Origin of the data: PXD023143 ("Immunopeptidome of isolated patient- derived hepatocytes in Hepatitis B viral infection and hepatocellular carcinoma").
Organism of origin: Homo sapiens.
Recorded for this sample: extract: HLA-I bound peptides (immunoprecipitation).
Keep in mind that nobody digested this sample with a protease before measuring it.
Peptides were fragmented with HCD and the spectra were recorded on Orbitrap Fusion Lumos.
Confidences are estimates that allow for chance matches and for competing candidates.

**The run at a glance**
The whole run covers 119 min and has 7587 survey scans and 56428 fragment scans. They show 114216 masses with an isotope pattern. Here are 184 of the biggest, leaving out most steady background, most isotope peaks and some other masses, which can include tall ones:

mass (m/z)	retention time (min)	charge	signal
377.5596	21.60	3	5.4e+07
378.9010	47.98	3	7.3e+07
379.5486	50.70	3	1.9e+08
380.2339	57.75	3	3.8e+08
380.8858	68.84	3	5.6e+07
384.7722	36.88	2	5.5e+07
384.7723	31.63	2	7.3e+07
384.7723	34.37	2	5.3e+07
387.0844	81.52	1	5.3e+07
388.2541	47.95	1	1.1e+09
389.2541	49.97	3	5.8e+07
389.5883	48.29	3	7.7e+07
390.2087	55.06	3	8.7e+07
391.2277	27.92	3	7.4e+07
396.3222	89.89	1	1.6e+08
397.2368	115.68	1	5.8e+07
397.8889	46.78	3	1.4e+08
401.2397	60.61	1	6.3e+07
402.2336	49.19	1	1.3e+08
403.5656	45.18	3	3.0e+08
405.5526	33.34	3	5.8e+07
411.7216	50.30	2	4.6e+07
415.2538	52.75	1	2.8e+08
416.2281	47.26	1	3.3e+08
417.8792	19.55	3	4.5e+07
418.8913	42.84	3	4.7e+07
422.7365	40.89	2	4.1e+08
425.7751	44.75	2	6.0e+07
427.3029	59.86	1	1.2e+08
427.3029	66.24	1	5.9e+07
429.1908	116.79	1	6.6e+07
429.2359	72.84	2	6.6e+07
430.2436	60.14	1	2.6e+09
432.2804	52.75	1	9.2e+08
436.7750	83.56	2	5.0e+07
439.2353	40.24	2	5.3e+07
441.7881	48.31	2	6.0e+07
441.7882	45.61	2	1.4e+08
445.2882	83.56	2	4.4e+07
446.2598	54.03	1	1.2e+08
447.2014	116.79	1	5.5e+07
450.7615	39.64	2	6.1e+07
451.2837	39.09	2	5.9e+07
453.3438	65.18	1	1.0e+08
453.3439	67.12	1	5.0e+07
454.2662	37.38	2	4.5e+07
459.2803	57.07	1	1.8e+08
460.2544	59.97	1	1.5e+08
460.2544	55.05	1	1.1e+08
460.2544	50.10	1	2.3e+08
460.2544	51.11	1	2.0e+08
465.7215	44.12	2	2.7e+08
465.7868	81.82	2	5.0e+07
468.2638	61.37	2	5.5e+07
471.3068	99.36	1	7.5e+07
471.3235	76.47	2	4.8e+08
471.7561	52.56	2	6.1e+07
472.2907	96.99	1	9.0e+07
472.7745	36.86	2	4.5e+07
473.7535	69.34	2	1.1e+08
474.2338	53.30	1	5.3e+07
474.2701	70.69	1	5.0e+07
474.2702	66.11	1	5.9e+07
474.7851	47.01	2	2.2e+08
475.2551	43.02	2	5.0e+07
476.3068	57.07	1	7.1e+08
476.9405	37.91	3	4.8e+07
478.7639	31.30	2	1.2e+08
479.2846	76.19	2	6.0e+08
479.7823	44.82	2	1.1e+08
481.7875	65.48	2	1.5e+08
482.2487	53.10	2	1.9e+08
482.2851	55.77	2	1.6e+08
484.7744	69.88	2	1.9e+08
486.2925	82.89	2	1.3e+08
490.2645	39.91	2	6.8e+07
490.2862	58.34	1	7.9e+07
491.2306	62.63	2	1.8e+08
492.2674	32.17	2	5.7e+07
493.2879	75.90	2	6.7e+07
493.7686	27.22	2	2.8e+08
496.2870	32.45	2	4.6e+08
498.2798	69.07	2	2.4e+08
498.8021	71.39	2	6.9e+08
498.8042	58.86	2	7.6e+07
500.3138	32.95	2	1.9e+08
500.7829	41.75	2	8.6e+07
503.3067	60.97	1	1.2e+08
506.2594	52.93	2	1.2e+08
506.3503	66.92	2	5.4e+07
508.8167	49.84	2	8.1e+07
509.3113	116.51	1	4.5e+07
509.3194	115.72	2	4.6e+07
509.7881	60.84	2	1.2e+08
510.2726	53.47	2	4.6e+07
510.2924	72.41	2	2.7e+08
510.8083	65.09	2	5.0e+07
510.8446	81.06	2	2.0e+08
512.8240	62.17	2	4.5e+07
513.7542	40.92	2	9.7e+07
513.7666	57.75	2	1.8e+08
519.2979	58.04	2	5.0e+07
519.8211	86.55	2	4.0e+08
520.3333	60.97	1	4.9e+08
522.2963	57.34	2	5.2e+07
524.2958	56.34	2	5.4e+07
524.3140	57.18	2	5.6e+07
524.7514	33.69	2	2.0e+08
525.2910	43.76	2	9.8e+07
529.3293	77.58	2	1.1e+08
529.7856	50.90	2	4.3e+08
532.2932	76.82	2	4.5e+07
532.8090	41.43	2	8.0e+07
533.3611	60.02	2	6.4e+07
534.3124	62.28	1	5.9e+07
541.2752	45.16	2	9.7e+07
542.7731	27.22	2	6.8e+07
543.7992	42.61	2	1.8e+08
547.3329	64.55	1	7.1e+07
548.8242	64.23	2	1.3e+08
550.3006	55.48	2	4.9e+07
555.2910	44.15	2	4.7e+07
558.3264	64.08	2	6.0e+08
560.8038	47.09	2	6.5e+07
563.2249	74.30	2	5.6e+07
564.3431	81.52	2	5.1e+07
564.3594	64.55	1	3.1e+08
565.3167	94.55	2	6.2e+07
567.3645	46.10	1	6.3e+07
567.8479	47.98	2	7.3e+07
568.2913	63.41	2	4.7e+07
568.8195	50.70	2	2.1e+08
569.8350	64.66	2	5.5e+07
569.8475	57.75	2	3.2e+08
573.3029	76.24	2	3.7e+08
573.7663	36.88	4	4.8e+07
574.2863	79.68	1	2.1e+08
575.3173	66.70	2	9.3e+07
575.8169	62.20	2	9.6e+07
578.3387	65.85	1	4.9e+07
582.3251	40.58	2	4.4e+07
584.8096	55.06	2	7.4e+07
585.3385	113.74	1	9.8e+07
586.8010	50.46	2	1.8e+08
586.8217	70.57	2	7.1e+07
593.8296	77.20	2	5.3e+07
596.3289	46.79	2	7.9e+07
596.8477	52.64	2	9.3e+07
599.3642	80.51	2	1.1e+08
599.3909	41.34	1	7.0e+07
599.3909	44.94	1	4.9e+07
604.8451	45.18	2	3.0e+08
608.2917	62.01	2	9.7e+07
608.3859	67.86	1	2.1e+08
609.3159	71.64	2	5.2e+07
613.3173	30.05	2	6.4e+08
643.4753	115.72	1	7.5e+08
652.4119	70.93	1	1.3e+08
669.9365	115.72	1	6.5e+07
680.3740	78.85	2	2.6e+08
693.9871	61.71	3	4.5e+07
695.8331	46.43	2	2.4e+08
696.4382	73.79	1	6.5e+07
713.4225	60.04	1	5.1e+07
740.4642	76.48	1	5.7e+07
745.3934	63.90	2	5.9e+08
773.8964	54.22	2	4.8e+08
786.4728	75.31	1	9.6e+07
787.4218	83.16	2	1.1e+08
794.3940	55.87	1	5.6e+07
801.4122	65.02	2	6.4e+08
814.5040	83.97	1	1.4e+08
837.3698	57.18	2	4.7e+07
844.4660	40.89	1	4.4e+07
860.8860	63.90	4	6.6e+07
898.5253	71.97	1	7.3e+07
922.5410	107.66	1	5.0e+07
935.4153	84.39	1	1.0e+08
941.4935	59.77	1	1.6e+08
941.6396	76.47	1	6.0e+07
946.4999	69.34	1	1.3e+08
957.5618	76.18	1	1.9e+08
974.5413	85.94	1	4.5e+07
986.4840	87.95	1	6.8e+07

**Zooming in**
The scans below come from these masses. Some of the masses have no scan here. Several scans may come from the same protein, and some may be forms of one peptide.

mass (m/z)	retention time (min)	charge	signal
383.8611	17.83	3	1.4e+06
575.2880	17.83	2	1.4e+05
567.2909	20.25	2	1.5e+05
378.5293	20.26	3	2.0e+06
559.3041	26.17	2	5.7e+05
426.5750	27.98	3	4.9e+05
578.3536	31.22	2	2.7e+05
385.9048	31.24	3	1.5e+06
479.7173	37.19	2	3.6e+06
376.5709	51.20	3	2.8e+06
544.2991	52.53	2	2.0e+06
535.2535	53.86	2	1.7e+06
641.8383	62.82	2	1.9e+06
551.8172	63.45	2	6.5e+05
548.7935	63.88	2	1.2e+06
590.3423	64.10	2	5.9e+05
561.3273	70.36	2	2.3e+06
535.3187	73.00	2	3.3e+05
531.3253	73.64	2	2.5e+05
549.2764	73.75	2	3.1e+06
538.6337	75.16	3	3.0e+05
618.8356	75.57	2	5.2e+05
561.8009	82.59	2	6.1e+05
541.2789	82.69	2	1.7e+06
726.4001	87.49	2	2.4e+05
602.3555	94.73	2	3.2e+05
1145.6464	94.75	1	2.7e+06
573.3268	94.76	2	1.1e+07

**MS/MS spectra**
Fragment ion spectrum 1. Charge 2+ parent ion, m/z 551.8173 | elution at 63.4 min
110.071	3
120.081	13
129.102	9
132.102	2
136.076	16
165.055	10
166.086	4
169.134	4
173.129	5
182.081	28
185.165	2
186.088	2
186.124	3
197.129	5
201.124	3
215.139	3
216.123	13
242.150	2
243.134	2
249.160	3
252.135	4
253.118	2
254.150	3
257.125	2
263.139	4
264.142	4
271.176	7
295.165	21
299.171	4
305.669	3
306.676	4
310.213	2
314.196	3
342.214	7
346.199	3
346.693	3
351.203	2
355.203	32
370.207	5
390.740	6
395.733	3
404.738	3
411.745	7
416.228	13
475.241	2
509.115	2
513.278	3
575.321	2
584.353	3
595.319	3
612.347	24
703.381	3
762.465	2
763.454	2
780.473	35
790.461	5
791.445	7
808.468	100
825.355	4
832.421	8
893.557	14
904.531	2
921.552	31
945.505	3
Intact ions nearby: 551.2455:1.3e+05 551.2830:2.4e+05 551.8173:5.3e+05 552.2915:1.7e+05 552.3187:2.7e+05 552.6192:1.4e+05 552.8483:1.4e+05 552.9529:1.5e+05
Shortlist:
* QIRDVPVLY	almost certain, 99%
Source protein: Pre-mRNA-processing-splicing factor 8 (PRPF8, Q6P2Q9)
Peak assignments:
136.076,Y immonium
169.134,int(VP-CO)
182.081,y(1)
197.129,int(VP)
242.150,b(2)
295.165,y(2)
306.676,b(5) 2+
310.213,int(PVL)
346.199,b(6)-H2O 2+
346.693,b(6)-NH3 2+
355.203,b(6) 2+
395.733,b(7)-H2O 2+
404.738,b(7) 2+
513.278,b(4)
584.353,a(5)
595.319,b(5)-NH3
612.347,b(5)
780.473,a(7)
790.461,b(7)-H2O
791.445,b(7)-NH3
808.468,b(7)
893.557,a(8)
904.531,b(8)-NH3
921.552,b(8)

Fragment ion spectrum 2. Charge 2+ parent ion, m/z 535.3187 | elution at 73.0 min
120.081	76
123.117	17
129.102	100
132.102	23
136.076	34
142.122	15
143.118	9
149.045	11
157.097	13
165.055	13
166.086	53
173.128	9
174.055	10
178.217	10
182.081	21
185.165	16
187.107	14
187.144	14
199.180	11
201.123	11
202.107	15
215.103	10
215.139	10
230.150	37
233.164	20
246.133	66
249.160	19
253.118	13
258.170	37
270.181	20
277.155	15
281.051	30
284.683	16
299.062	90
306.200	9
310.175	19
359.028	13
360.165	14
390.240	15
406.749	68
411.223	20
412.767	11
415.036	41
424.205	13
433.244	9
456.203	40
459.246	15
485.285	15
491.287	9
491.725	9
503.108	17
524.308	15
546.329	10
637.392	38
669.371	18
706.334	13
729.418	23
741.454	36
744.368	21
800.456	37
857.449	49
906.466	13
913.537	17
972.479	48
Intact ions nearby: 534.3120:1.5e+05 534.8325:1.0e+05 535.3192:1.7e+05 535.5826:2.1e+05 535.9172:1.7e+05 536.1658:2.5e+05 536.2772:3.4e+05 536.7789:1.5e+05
Shortlist:
* GVIYLITKY	almost certain, 99%
Source protein: Clathrin heavy chain 2 (CLTCL1, P53675)
Peak assignments:
129.102,a(2)
136.076,Y immonium
157.097,b(2)
182.081,y(1)
270.181,b(3)
310.175,y(2)
390.240,int(IYL)
411.223,y(3)
433.244,b(4)
491.287,int(YLIT)
524.308,y(4)
546.329,b(5)
637.392,y(5)
800.456,y(6)
913.537,y(7)
Another precursor seems to contribute: VDLTRSFSF (2+), giving y(1) 166.086, b(2) 215.103, y(2) 253.118, y(6) 744.368, y(7) 857.449, b(8) 906.466, y(8) 972.479

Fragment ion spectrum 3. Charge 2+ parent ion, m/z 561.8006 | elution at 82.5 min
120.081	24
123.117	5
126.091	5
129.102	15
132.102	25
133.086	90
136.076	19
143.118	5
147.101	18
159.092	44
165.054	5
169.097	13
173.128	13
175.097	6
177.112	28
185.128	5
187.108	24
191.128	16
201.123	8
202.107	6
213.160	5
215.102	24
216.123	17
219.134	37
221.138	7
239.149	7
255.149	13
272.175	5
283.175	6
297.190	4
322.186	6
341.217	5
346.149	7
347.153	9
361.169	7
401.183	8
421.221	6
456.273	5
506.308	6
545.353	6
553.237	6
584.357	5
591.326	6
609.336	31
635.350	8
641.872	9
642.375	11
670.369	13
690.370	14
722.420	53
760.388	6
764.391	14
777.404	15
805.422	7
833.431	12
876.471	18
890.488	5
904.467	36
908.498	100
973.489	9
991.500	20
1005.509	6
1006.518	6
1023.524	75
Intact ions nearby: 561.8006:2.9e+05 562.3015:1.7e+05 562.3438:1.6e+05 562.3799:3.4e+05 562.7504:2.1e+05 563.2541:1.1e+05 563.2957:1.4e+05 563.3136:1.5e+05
Shortlist:
* VDWLRYASL	almost certain, 99%
Source protein: AP-5 complex subunit zeta-1 (AP5Z1, O43299)
Peak assignments:
132.102,y(1)
136.076,Y immonium
159.092,W immonium
187.108,a(2)
201.123,y(2)-H2O
215.102,b(2)
219.134,y(2)
401.183,b(3)
456.273,int(WLR)
591.326,y(5)-H2O
609.336,y(5)
642.375,a(5)
670.369,b(5)
722.420,y(6)
833.431,b(6)
876.471,a(7)
890.488,y(7)-H2O
904.467,b(7)
908.498,y(7)
973.489,b(8)-H2O
991.500,b(8)
1005.509,y(8)-H2O
1006.518,y(8)-H2O isotope
1023.524,y(8)

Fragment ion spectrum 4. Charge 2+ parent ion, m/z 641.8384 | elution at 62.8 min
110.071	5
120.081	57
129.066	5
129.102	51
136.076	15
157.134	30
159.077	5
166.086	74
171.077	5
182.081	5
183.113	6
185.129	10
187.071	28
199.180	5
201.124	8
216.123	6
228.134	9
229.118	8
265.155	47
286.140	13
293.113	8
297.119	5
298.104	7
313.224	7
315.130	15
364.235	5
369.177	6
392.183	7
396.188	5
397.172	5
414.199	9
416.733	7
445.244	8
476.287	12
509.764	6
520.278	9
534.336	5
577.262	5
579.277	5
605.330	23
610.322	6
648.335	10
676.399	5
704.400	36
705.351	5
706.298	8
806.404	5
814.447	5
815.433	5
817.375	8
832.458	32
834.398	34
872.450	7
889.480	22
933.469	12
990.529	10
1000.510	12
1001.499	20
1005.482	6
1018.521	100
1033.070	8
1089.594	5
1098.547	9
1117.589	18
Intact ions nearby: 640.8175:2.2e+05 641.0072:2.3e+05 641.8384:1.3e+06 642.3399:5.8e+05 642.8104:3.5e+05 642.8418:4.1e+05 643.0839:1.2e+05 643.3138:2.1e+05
Shortlist:
* ALKYEVQGEVF	almost certain, 99%
Source protein: C-reactive protein (CRP, P02741)
Peak assignments:
120.081,F immonium
136.076,Y immonium
157.134,a(2)
159.077,int(GE-CO)
166.086,y(1)
185.129,b(2)
187.071,int(GE)
201.124,int(EV-CO)
228.134,int(VQ)
229.118,int(EV)
265.155,y(2)
286.140,int(GEV)
293.113,int(YE)
297.119,int(QGE-H2O)
313.224,b(3)
315.130,int(QGE)
392.183,int(YEV)
414.199,int(EVQG)
416.733,b(7) 2+
445.244,b(8) 2+
476.287,b(4)
509.764,b(9) 2+
520.278,int(KYEV)
579.277,y(5)
605.330,b(5)
676.399,a(6)
704.400,b(6)
814.447,b(7)-H2O
815.433,b(7)-NH3
832.458,b(7)
872.450,b(8)-NH3
889.480,b(8)
990.529,a(9)
1000.510,b(9)-H2O
1001.499,b(9)-NH3
1018.521,b(9)
1089.594,a(10)
1098.547,y(9)
1117.589,b(10)

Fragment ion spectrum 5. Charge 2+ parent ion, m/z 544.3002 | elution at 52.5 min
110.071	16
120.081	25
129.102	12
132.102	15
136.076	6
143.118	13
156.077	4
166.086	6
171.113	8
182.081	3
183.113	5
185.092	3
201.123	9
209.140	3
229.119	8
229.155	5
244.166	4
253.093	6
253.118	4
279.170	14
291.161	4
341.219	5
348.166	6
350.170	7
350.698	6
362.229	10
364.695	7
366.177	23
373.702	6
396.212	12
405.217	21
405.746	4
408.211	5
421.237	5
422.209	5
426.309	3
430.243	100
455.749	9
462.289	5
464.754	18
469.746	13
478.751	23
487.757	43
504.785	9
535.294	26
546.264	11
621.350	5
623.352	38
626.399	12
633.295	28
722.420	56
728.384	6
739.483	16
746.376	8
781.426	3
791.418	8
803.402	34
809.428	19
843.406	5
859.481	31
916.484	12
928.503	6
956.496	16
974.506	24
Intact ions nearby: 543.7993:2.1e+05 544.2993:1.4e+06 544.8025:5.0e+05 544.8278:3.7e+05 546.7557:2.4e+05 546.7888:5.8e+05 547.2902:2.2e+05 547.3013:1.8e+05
Shortlist:
* LDHVRTSFL	almost certain, 99%
Source protein: Unconventional myosin-Ic (MYO1C, O00159)
Peak assignments:
110.071,H immonium
120.081,F immonium
132.102,y(1)
201.123,a(2)
229.119,b(2)
253.093,int(DH)
279.170,y(2)
348.166,b(3)-H2O
366.177,b(3)
396.212,b(7)-H2O 2+
405.217,b(7) 2+
421.237,y(7)-H2O 2+
430.243,y(7) 2+
469.746,b(8)-H2O 2+
478.751,b(8) 2+
487.757,y(8) 2+
535.294,prec-H2O 2+
621.350,b(5)
623.352,y(5)
722.420,y(6)
791.418,b(7)-H2O
809.428,b(7)
859.481,y(7)
928.503,a(8)
956.496,b(8)
974.506,y(8)

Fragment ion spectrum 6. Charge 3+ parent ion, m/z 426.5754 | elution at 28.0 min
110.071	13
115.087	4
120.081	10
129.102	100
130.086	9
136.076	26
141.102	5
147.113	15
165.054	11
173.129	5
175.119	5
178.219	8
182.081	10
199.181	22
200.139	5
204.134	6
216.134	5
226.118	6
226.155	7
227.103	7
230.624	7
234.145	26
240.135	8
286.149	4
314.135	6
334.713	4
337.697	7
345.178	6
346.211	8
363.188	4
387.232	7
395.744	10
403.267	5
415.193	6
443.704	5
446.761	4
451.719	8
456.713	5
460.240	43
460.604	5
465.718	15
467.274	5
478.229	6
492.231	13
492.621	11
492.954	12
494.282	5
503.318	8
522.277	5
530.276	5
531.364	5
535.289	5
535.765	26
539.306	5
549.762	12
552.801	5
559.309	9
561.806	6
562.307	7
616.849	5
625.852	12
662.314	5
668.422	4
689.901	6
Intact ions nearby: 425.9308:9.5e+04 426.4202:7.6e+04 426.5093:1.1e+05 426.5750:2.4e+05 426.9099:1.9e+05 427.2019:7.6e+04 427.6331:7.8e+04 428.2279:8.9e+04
Shortlist:
* KYDKAIVPESK	almost certain, 99%
Source protein: Phospholipid phosphatase 3 (PLPP3, O14495)
Peak assignments:
129.102,y(1)-H2O
130.086,y(1)-NH3
136.076,Y immonium
147.113,y(1)
216.134,y(2)-H2O
230.624,y(4) 2+
234.145,y(2)
314.135,int(PES)
345.178,y(3)-H2O
363.188,y(3)
460.240,y(4)
478.229,int(YDKA)
535.289,b(4)
559.309,y(5)

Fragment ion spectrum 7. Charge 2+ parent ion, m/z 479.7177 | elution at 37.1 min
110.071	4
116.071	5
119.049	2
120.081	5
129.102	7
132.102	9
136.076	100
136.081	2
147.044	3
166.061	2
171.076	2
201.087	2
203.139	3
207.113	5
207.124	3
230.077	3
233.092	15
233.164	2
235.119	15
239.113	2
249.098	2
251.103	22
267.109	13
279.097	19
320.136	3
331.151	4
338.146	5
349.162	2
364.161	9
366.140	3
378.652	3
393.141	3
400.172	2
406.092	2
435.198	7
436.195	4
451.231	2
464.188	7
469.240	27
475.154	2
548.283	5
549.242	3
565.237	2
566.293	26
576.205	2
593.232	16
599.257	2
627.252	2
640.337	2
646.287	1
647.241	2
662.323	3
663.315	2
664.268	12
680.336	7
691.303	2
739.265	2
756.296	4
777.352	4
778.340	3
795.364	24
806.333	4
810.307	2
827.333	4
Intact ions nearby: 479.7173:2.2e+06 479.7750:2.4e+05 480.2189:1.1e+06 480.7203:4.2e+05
Shortlist:
* YDNPHEAL	almost certain, 99%
Source protein: Pre-mRNA-processing-splicing factor 8 (PRPF8, Q6P2Q9)
Peak assignments:
110.071,H immonium
132.102,y(1)
136.076,Y immonium
201.087,int(EA)
203.139,y(2)
207.124,int(PH-CO)
230.077,int(DN)
235.119,int(PH)
239.113,int(HE-CO)
249.098,int(HE-H2O)
251.103,a(2)
267.109,int(HE)
279.097,b(2)
320.136,int(HEA-H2O)
338.146,int(HEA)
349.162,int(NPH)
364.161,int(PHE)
378.652,b(6) 2+
393.141,b(3)
435.198,int(PHEA)
451.231,y(4)-H2O
464.188,int(DNPH)
469.240,y(4)
548.283,y(5)-H2O
566.293,y(5)
599.257,a(5)
627.252,b(5)
662.323,y(6)-H2O
663.315,y(6)-NH3
680.336,y(6)
739.265,b(6)-NH3
756.296,b(6)
777.352,y(7)-H2O
778.340,y(7)-NH3
795.364,y(7)
810.307,b(7)-NH3
827.333,b(7)

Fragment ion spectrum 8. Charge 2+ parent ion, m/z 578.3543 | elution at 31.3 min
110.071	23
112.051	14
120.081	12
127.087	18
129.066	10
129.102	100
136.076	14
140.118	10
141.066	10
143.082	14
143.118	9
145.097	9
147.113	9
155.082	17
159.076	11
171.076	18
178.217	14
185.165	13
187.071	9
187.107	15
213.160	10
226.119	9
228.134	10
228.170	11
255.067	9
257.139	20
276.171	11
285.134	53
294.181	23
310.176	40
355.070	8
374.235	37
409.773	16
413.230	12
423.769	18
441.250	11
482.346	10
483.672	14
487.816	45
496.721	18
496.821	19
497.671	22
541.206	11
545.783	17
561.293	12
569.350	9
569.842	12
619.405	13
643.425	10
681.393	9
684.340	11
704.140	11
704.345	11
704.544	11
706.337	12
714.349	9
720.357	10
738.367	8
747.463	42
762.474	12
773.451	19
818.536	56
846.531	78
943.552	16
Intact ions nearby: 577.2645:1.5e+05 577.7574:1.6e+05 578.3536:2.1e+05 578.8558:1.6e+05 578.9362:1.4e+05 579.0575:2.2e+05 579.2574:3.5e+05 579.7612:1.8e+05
Shortlist:
* VLIRHQVKY	almost certain, 99%
Source protein: Unconventional myosin-Ic (MYO1C, O00159)
Peak assignments:
110.071,H immonium
136.076,Y immonium
185.165,a(2)
213.160,b(2)
310.176,y(2)
374.235,b(6) 2+
423.769,b(7) 2+
482.346,b(4)
487.816,b(8) 2+
569.350,prec-H2O 2+
569.842,prec-NH3 2+
619.405,b(5)
747.463,b(6)
818.536,a(7)
846.531,b(7)
943.552,y(7)

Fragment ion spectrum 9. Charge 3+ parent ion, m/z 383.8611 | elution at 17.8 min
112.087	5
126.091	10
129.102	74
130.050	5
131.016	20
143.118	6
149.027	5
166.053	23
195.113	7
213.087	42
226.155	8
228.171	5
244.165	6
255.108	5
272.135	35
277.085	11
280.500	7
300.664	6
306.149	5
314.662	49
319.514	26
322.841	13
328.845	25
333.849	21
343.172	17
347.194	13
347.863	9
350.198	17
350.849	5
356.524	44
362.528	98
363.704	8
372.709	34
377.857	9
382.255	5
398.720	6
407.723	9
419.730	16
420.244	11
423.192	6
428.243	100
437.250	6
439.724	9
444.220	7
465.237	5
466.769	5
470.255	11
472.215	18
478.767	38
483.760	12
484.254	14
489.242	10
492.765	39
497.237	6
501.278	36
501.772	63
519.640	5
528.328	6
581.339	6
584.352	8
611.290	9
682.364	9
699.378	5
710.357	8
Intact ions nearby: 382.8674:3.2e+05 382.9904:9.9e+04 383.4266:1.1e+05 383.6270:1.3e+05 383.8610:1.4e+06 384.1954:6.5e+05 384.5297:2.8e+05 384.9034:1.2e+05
Shortlist:
* RDAERVKEM[Oxidation]	almost certain, 99%
Source protein: Cell division cycle 5-like protein (CDC5L, Q99459)
Peak assignments:
112.087,R-NH3 immonium
166.053,y(1)
255.108,b(2)-NH3
272.135,b(2)
277.085,y(2)-H2O
306.149,b(5)-NH3 2+
314.662,b(5) 2+
343.172,b(3)
362.528,prec-CH4SO 3+
377.857,prec-H2O 3+
407.723,y(7)-CH4SO 2+
419.730,b(7)-NH3 2+
423.192,y(3)
428.243,b(7) 2+
439.724,y(7) 2+
444.220,a(4)
465.237,y(8)-CH4SO 2+
472.215,b(4)
483.760,b(8)-H2O 2+
484.254,b(8)-NH3 2+
492.765,b(8) 2+
497.237,y(8) 2+
611.290,b(5)-NH3
710.357,b(6)-NH3

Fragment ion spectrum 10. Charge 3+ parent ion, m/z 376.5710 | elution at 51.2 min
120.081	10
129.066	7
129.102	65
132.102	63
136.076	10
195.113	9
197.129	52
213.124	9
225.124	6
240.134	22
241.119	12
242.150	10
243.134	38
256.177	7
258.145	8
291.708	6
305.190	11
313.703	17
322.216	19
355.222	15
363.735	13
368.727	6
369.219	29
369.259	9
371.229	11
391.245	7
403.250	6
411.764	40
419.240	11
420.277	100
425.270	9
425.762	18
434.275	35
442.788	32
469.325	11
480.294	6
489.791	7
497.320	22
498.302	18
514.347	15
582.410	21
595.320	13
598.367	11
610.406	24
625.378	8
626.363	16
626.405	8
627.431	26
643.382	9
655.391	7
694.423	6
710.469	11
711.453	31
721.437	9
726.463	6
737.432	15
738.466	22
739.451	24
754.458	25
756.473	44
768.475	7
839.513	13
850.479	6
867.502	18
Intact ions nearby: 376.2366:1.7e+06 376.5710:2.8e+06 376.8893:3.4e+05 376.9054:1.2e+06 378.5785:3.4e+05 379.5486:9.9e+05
Shortlist: not identified

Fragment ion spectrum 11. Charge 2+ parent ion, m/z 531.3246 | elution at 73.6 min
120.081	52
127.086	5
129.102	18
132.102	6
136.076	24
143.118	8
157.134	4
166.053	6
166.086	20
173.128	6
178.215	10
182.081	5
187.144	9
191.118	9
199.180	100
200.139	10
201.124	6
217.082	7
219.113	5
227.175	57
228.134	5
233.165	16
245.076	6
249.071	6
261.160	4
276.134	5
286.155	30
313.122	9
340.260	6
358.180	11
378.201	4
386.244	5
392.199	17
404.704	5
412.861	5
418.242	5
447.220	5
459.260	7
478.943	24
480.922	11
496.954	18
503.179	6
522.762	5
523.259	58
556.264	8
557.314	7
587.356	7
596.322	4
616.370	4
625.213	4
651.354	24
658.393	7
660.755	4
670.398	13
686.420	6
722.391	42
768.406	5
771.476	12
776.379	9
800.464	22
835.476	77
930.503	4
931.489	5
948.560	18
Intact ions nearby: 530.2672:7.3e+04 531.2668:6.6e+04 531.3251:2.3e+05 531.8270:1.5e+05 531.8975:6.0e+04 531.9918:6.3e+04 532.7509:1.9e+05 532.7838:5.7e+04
Shortlist:
* ILIAKPIM[Oxidation]F	almost certain, 99%
Source protein: Ras GTPase-activating protein-binding protein 2 (G3BP2, Q9UN86)
Peak assignments:
120.081,F immonium
166.086,y(1)
199.180,a(2)
200.139,int(AK)
227.175,b(2)
313.122,y(2)
340.260,b(3)
358.180,int(PIM[Oxidation])
386.244,y(7)-CH4SO 2+
418.242,y(7) 2+
459.260,y(4)-CH4SO
523.259,y(4)
587.356,y(5)-CH4SO
651.354,y(5)
658.393,y(6)-CH4SO
722.391,y(6)
771.476,y(7)-CH4SO
835.476,y(7)
948.560,y(8)

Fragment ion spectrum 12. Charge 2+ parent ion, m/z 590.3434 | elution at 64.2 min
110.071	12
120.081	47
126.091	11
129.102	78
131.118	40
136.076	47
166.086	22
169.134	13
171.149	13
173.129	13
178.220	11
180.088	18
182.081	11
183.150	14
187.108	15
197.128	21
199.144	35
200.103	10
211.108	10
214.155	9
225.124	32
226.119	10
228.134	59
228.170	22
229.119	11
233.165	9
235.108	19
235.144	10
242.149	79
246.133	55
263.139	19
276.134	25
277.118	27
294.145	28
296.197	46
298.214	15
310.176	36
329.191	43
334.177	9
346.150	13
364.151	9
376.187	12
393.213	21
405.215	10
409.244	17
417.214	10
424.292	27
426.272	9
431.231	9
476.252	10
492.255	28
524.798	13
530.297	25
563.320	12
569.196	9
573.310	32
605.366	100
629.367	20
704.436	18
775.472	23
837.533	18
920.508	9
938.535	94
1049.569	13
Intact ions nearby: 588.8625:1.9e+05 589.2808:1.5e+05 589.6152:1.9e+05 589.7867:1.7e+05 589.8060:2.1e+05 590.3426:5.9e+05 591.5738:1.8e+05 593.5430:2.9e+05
Shortlist:
* IQYAVPVVKY	almost certain, 99%
Source protein: Unconventional myosin-Ic (MYO1C, O00159)
Peak assignments:
136.076,Y immonium
182.081,y(1)
214.155,a(2)
225.124,b(2)-NH3
242.149,b(2)
296.197,int(VPV)
310.176,y(2)
334.177,int(YAV)
405.215,b(3)
409.244,y(3)
424.292,int(PVVK)
431.231,int(YAVP)
476.252,b(4)
605.366,y(5)
704.436,y(6)
775.472,y(7)
938.535,y(8)
1049.569,y(9)-NH3

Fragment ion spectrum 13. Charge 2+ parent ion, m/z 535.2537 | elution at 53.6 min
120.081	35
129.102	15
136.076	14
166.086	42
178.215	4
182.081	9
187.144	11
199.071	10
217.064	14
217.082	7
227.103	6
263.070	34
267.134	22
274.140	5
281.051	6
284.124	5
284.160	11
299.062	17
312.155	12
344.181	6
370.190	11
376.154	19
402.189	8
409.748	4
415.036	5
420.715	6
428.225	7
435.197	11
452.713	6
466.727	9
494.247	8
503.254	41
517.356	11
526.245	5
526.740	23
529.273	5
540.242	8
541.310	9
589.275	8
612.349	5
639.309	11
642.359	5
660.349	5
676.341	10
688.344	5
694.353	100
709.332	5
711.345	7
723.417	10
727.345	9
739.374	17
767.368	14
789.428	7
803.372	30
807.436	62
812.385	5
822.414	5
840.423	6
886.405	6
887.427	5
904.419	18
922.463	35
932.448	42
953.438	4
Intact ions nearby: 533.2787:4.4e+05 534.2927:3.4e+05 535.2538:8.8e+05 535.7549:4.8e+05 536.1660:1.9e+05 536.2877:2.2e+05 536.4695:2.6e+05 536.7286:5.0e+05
Shortlist:
* M[Oxidation]DLGRVDTF	almost certain, 99%
Source protein: ABC-type organic anion transporter ABCA8 (ABCA8, O94911)
Peak assignments:
120.081,F immonium
166.086,y(1)
199.071,b(2)-CH4SO
217.082,int(DT)
263.070,b(2)
267.134,y(2)
312.155,b(3)-CH4SO
376.154,b(3)
402.189,b(7) 2+
428.225,int(GRVD)
452.713,b(8) 2+
503.254,prec-CH4SO 2+
526.245,prec-H2O 2+
526.740,prec-NH3 2+
589.275,b(5)
660.349,a(6)
676.341,y(6)-H2O
688.344,b(6)
694.353,y(6)
739.374,b(7)-CH4SO
789.428,y(7)-H2O
803.372,b(7)
807.436,y(7)
840.423,b(8)-CH4SO
886.405,b(8)-H2O
904.419,b(8)
922.463,y(8)

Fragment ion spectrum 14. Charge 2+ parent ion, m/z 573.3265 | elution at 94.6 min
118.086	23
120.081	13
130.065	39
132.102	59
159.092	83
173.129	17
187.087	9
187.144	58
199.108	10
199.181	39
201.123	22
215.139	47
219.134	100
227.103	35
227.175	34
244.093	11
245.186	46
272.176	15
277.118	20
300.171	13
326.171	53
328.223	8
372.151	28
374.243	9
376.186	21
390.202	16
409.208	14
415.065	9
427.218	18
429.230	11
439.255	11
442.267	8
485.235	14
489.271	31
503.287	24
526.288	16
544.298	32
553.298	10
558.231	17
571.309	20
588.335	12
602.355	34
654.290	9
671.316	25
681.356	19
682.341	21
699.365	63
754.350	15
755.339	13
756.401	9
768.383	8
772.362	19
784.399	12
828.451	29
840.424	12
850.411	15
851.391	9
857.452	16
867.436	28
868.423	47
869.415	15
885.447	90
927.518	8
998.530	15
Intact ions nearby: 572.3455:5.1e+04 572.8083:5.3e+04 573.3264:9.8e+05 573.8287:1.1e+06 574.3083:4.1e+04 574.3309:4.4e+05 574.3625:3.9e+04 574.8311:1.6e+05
Shortlist:
* ILFEVPEVTV	almost certain, 99%
Source protein: C-reactive protein (CRP, P02741)
Peak assignments:
118.086,y(1)
120.081,F immonium
199.181,a(2)
201.123,y(2)-H2O
219.134,y(2)
227.175,b(2)
326.171,int(EVP)
374.243,b(3)
376.186,int(FEV)
390.202,int(LFE)
427.218,int(PEVT)
429.230,y(4)-H2O
489.271,int(LFEV)
503.287,b(4)
526.288,y(5)-H2O
544.298,y(5)
602.355,b(5)
828.451,b(7)
927.518,b(8)

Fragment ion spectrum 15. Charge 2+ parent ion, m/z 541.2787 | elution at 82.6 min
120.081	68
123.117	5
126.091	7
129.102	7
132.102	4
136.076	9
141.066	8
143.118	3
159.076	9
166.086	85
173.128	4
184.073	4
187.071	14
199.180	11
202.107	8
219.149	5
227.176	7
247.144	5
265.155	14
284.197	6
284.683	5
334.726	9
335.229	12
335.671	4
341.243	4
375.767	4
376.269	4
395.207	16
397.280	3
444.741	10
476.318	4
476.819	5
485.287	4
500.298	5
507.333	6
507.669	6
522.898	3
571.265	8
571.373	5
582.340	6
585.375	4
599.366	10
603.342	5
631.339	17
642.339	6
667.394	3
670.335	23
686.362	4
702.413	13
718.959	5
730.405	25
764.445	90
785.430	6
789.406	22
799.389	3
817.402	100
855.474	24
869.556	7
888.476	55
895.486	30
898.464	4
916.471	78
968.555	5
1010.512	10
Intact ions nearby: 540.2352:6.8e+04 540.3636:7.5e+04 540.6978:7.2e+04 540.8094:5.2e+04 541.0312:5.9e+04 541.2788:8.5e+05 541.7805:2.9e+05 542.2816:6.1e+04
Shortlist:
* ADMPRVFVF	almost certain, 99%
Source protein: Vang-like protein 1 (VANGL1, Q8TAA9)
Peak assignments:
120.081,F immonium
159.076,a(2)
166.086,y(1)
187.071,b(2)
247.144,y(2)-H2O
265.155,y(2)
335.671,b(6) 2+
500.298,int(PRVF)
571.265,b(5)
599.366,int(PRVFV)
642.339,a(6)
667.394,y(5)
670.335,b(6)
764.445,y(6)
789.406,a(7)
799.389,b(7)-H2O
817.402,b(7)
888.476,a(8)
895.486,y(7)
898.464,b(8)-H2O
916.471,b(8)
1010.512,y(8)

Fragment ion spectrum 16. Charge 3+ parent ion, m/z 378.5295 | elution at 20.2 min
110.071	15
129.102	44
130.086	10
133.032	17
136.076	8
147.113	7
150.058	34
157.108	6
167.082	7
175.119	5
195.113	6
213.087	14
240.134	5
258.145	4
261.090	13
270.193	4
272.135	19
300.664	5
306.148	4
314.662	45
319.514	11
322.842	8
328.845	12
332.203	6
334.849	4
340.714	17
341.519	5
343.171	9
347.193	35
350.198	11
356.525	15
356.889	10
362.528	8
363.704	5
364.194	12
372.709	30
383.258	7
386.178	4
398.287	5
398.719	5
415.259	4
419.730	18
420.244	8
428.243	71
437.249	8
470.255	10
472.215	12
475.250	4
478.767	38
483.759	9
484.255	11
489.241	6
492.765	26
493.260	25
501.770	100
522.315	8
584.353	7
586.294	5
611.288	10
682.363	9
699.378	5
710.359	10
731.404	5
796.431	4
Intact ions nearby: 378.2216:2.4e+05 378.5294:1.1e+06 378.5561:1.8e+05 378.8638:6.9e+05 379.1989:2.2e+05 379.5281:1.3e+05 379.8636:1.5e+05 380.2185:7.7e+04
Relative to scan 9, the neutral mass is about 15.99 Da lighter. The peaks in common include scan 9's b(2), b(3), b(4), b(5) 2+, b(7) 2+ and b(8) 2+. Moved by the same mass, divided by the ion's charge: that scan's y(1) to 150.058, y(8) 2+ to 489.241.
Shortlist:
* RDAERVKEM	almost certain, 99%
Source protein: Cell division cycle 5-like protein (CDC5L, Q99459)
Peak assignments:
150.058,y(1)
261.090,y(2)-H2O
272.135,b(2)
306.148,b(5)-NH3 2+
314.662,b(5) 2+
343.171,b(3)
364.194,b(6) 2+
419.730,b(7)-NH3 2+
428.243,b(7) 2+
472.215,b(4)
483.759,b(8)-H2O 2+
484.255,b(8)-NH3 2+
489.241,y(8) 2+
492.765,b(8) 2+
611.288,b(5)-NH3
710.359,b(6)-NH3

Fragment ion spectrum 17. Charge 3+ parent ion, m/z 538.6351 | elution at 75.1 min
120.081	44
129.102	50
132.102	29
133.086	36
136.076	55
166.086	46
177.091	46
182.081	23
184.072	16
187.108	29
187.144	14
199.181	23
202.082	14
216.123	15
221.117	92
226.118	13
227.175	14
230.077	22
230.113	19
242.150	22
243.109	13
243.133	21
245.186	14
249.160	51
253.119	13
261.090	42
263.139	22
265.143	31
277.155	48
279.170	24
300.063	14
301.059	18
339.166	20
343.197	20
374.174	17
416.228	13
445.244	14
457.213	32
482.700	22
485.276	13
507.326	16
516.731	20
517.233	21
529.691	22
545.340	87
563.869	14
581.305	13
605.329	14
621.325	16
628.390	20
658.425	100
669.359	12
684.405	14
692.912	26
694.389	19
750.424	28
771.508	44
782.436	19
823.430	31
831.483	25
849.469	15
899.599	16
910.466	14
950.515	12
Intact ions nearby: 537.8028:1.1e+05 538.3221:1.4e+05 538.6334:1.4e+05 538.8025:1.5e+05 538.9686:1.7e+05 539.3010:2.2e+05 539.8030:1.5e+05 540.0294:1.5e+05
Shortlist:
* NDEELNKLLGRVTI	almost certain, 99%
Source protein: Histone H2A type 1-C (H2AC6, Q93077) (or a close relative)
Peak assignments:
132.102,y(1)
202.082,a(2)
230.077,b(2)
507.326,y(9) 2+
545.340,y(5)
563.869,y(10) 2+
628.390,y(11) 2+
658.425,y(6)
684.405,y(12)-NH3 2+
692.912,y(12) 2+
750.424,y(13) 2+
771.508,y(7)
899.599,y(8)

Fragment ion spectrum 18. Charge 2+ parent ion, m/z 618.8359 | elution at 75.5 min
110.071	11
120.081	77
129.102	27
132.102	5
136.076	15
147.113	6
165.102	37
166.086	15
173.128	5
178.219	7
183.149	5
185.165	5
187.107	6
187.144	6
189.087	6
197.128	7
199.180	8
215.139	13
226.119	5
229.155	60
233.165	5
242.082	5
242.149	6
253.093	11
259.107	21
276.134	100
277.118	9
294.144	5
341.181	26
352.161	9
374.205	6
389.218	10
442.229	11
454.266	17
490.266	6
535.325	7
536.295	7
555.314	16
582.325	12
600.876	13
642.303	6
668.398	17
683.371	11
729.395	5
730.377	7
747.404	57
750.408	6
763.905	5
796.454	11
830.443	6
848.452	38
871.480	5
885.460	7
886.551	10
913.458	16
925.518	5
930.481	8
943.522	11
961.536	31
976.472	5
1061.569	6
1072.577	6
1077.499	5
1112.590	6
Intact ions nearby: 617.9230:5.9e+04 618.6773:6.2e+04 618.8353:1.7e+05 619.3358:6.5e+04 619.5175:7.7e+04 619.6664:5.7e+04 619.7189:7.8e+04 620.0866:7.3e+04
Shortlist:
* FQITPDKIQF	almost certain, 99%
Source protein: U3 small nucleolar RNA-associated protein 4 homolog (UTP4, Q969X6)
Peak assignments:
120.081,F immonium
166.086,y(1)
187.144,int(IT-CO)
197.128,int(IT-H2O)
215.139,int(IT)
242.149,int(QI)
259.107,b(2)-NH3
276.134,b(2)
277.118,y(2)-NH3
294.144,y(2)
341.181,int(PDK)
374.205,y(6) 2+
389.218,b(3)
442.229,int(TPDK)
454.266,int(PDKI)
490.266,b(4)
535.325,y(4)
536.295,b(9) 2+
582.325,int(PDKIQ)
729.395,y(6)-H2O
730.377,y(6)-NH3
747.404,y(6)
830.443,b(7)
848.452,y(7)
925.518,b(8)-H2O
943.522,b(8)
961.536,y(8)
1072.577,y(9)-NH3

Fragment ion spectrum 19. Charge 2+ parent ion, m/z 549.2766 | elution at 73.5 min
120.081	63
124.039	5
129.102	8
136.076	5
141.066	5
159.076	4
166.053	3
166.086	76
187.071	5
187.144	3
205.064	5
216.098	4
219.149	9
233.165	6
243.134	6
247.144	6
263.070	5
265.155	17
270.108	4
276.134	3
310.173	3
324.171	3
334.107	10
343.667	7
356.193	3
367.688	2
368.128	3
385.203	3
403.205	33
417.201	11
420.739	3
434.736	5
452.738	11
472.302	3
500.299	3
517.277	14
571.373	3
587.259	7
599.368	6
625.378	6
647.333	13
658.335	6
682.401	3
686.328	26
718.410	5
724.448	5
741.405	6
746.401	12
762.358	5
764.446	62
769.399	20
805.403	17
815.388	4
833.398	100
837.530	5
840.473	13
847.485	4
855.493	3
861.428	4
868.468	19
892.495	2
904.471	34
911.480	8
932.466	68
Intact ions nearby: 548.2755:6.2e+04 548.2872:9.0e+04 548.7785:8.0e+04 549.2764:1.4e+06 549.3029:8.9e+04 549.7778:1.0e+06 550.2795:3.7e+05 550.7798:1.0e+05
Relative to scan 15, this peptide measures about 16.00 Da heavier. The peaks in common include scan 15's b(2), y(1), y(2) and y(6). Moved by the same mass, divided by the ion's charge: scan 15's b(5) to 587.259, b(6) to 686.328, b(6) 2+ to 343.667, b(7) to 833.398, b(8) to 932.466.
Shortlist:
* ADM[Oxidation]PRVFVF	almost certain, 99%
Source protein: Vang-like protein 1 (VANGL1, Q8TAA9)
Peak assignments:
120.081,F immonium
159.076,a(2)
166.086,y(1)
187.071,b(2)
247.144,y(2)-H2O
263.070,int(DM[Oxidation])
265.155,y(2)
270.108,b(3)-CH4SO
334.107,b(3)
343.667,b(6) 2+
417.201,b(7) 2+
500.299,int(PRVF)
517.277,prec-CH4SO 2+
587.259,b(5)
599.368,int(PRVFV)
658.335,a(6)
686.328,b(6)
764.446,y(6)
769.399,b(7)-CH4SO
805.403,a(7)
815.388,b(7)-H2O
833.398,b(7)
847.485,y(7)-CH4SO
868.468,b(8)-CH4SO
904.471,a(8)
911.480,y(7)
932.466,b(8)

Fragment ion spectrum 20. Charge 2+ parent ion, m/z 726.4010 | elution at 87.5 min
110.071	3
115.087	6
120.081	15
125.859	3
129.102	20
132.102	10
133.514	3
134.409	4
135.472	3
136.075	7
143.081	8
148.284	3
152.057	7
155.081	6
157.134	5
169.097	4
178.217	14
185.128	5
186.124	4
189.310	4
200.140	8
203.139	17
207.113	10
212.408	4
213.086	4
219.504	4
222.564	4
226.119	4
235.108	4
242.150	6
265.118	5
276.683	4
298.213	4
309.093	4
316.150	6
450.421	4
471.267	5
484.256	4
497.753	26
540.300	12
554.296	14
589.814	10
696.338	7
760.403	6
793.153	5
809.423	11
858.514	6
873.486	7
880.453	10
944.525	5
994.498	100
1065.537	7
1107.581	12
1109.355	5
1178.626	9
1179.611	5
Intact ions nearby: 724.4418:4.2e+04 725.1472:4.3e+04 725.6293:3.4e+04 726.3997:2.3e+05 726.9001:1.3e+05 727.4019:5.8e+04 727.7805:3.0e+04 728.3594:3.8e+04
Shortlist:
* SFAKDFLAGGIAAAI	almost certain, 99%
Source protein: ADP/ATP translocase 3 (SLC25A6, P12236)
Peak assignments:
115.087,int(AA-CO)
120.081,F immonium
132.102,y(1)
143.081,int(AA)
185.128,y(2)-H2O
200.140,int(AK)
203.139,y(2)
207.113,a(2)
235.108,b(2)
242.150,int(LAG)
497.753,b(10) 2+
554.296,b(11) 2+
589.814,b(12) 2+
696.338,b(6)
809.423,b(7)
880.453,b(8)
994.498,b(10)
1107.581,b(11)
1178.626,b(12)

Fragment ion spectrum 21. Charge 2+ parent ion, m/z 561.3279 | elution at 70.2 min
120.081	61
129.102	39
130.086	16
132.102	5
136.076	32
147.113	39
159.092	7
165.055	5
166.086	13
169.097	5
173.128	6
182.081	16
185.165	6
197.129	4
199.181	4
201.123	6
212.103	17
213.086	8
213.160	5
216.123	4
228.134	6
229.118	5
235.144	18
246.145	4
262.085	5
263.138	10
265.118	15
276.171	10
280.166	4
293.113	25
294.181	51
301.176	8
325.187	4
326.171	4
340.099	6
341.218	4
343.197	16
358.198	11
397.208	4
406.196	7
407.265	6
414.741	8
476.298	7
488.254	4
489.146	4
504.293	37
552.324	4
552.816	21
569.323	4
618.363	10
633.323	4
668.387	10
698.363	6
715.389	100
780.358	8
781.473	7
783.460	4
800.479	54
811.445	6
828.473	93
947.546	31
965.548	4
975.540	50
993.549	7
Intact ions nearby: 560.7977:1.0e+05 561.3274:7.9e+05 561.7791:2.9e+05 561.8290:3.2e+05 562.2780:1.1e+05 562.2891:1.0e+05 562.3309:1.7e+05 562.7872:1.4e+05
Shortlist:
* RLSFPNLFK	almost certain, 99%
Source protein: AP-5 complex subunit zeta-1 (AP5Z1, O43299)
Peak assignments:
120.081,F immonium
129.102,y(1)-H2O
130.086,y(1)-NH3
147.113,y(1)
173.128,int(LS-CO)
201.123,int(LS)
212.103,int(PN)
228.134,int(NL)
276.171,y(2)-H2O
294.181,y(2)
301.176,b(5) 2+
325.187,int(PNL)
358.198,b(6) 2+
407.265,y(3)
414.741,b(7) 2+
476.298,a(4)
504.293,b(4)
552.324,prec-H2O 2+
552.816,prec-NH3 2+
618.363,y(5)
698.363,b(6)-NH3
715.389,b(6)
800.479,a(7)
811.445,b(7)-NH3
828.473,b(7)
947.546,a(8)
965.548,y(8)
975.540,b(8)
Another precursor seems to contribute: YEILNM[Oxidation]PNL (2+), giving y(1) 132.102, y(2) 246.145, b(2) 293.113, y(3) 343.197, b(3) 406.196, b(5) 633.323, b(6) 780.358

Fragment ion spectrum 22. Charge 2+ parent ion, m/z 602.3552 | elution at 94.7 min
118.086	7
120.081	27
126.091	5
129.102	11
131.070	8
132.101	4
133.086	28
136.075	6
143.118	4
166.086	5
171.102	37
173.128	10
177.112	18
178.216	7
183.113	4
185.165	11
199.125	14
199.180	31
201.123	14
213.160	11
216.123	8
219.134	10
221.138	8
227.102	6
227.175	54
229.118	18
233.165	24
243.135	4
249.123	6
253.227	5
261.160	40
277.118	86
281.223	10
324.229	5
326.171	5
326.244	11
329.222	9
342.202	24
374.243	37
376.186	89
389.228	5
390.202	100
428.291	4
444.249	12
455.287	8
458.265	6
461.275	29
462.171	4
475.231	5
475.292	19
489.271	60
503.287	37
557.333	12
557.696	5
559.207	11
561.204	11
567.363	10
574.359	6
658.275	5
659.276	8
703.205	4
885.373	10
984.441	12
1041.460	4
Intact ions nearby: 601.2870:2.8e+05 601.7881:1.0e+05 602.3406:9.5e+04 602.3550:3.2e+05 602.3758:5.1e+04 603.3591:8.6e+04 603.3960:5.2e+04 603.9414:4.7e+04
Shortlist: unidentified

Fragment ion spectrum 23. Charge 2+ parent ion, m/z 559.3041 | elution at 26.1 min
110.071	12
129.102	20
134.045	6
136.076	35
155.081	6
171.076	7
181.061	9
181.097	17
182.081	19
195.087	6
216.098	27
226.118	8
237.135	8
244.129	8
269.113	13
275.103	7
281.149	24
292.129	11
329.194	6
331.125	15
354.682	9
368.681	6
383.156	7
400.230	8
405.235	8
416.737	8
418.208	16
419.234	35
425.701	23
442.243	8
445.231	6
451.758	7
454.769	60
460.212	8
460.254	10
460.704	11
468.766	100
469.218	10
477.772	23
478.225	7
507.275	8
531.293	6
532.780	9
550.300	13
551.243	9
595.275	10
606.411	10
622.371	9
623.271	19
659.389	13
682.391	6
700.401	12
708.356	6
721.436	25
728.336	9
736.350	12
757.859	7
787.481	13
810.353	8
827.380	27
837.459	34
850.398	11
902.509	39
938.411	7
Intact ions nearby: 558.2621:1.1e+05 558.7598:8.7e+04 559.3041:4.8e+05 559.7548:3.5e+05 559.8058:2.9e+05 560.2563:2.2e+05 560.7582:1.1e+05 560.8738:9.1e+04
Shortlist:
* SQDKKIHVY	almost certain, 99%
Source protein: 14 kDa phosphohistidine phosphatase (PHPT1, Q9NRX4)
Peak assignments:
110.071,H immonium
136.076,Y immonium
182.081,y(1)
216.098,b(2)
237.135,int(HV)
244.129,int(DK)
281.149,y(2)
331.125,b(3)
418.208,y(3)
419.234,b(7) 2+
451.758,y(7) 2+
460.254,b(8)-NH3 2+
468.766,b(8) 2+
507.275,y(8)-NH3 2+
531.293,y(4)
550.300,prec-H2O 2+
659.389,y(5)
682.391,b(6)-H2O
700.401,b(6)
787.481,y(6)
837.459,b(7)
902.509,y(7)
Another precursor seems to contribute: YQHGHINSY (2+), giving y(2) 269.113, b(2) 292.129, y(3) 383.156, b(5) 623.271, b(6) 736.350, y(7) 827.380, b(7) 850.398

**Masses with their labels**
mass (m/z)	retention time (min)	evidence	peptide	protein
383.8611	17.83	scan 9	RDAERVKEM[Oxidation]	CDC5L
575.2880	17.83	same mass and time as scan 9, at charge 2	RDAERVKEM[Oxidation]	CDC5L
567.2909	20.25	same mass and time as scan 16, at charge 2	RDAERVKEM	CDC5L
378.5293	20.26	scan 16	RDAERVKEM	CDC5L
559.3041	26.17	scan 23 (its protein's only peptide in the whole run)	SQDKKIHVY	PHPT1 (rests on one peptide)
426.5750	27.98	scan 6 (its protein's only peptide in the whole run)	KYDKAIVPESK	PLPP3 (rests on one peptide)
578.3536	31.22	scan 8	VLIRHQVKY	MYO1C
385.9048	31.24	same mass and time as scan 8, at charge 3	VLIRHQVKY	MYO1C
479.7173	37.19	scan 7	YDNPHEAL	PRPF8
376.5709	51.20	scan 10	unassigned	-
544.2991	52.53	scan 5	LDHVRTSFL	MYO1C
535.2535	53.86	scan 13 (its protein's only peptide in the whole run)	M[Oxidation]DLGRVDTF	ABCA8 (rests on one peptide)
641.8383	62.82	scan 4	ALKYEVQGEVF	CRP
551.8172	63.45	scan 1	QIRDVPVLY	PRPF8
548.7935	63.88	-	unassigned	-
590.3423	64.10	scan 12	IQYAVPVVKY	MYO1C
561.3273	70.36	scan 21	RLSFPNLFK	AP5Z1
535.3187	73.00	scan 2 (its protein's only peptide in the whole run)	GVIYLITKY	CLTCL1 (rests on one peptide)
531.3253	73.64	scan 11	ILIAKPIM[Oxidation]F	G3BP2
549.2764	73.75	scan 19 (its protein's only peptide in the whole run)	ADM[Oxidation]PRVFVF	VANGL1 (rests on one peptide)
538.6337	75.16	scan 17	NDEELNKLLGRVTI	H2AC6 (or a close relative)
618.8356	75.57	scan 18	FQITPDKIQF	UTP4
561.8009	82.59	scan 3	VDWLRYASL	AP5Z1
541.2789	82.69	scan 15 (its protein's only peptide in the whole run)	ADMPRVFVF	VANGL1 (rests on one peptide)
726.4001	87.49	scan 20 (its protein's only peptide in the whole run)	SFAKDFLAGGIAAAI	SLC25A6 (rests on one peptide)
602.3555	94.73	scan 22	unassigned	-
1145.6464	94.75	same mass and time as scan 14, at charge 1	ILFEVPEVTV	CRP
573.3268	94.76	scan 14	ILFEVPEVTV	CRP

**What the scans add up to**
- Scans 1 and 7: 2 peptides of Pre-mRNA-processing-splicing factor 8 (PRPF8, Q6P2Q9). These scans cover residues 112-120 and 871-878 of its 2335 residues.
- Scans 3 and 21: 2 peptides of AP-5 complex subunit zeta-1 (AP5Z1, O43299). These scans cover residues 181-189 and 429-437 of its 807 residues.
- Scans 4 and 14: 2 peptides of C-reactive protein (CRP, P02741). These scans cover residues 100-109 and 207-217 of its 224 residues.
- Scans 5, 8 and 12: 3 peptides of Unconventional myosin-Ic (MYO1C, O00159). These scans cover residues 640-648, 809-817 and 919-928 of its 1063 residues.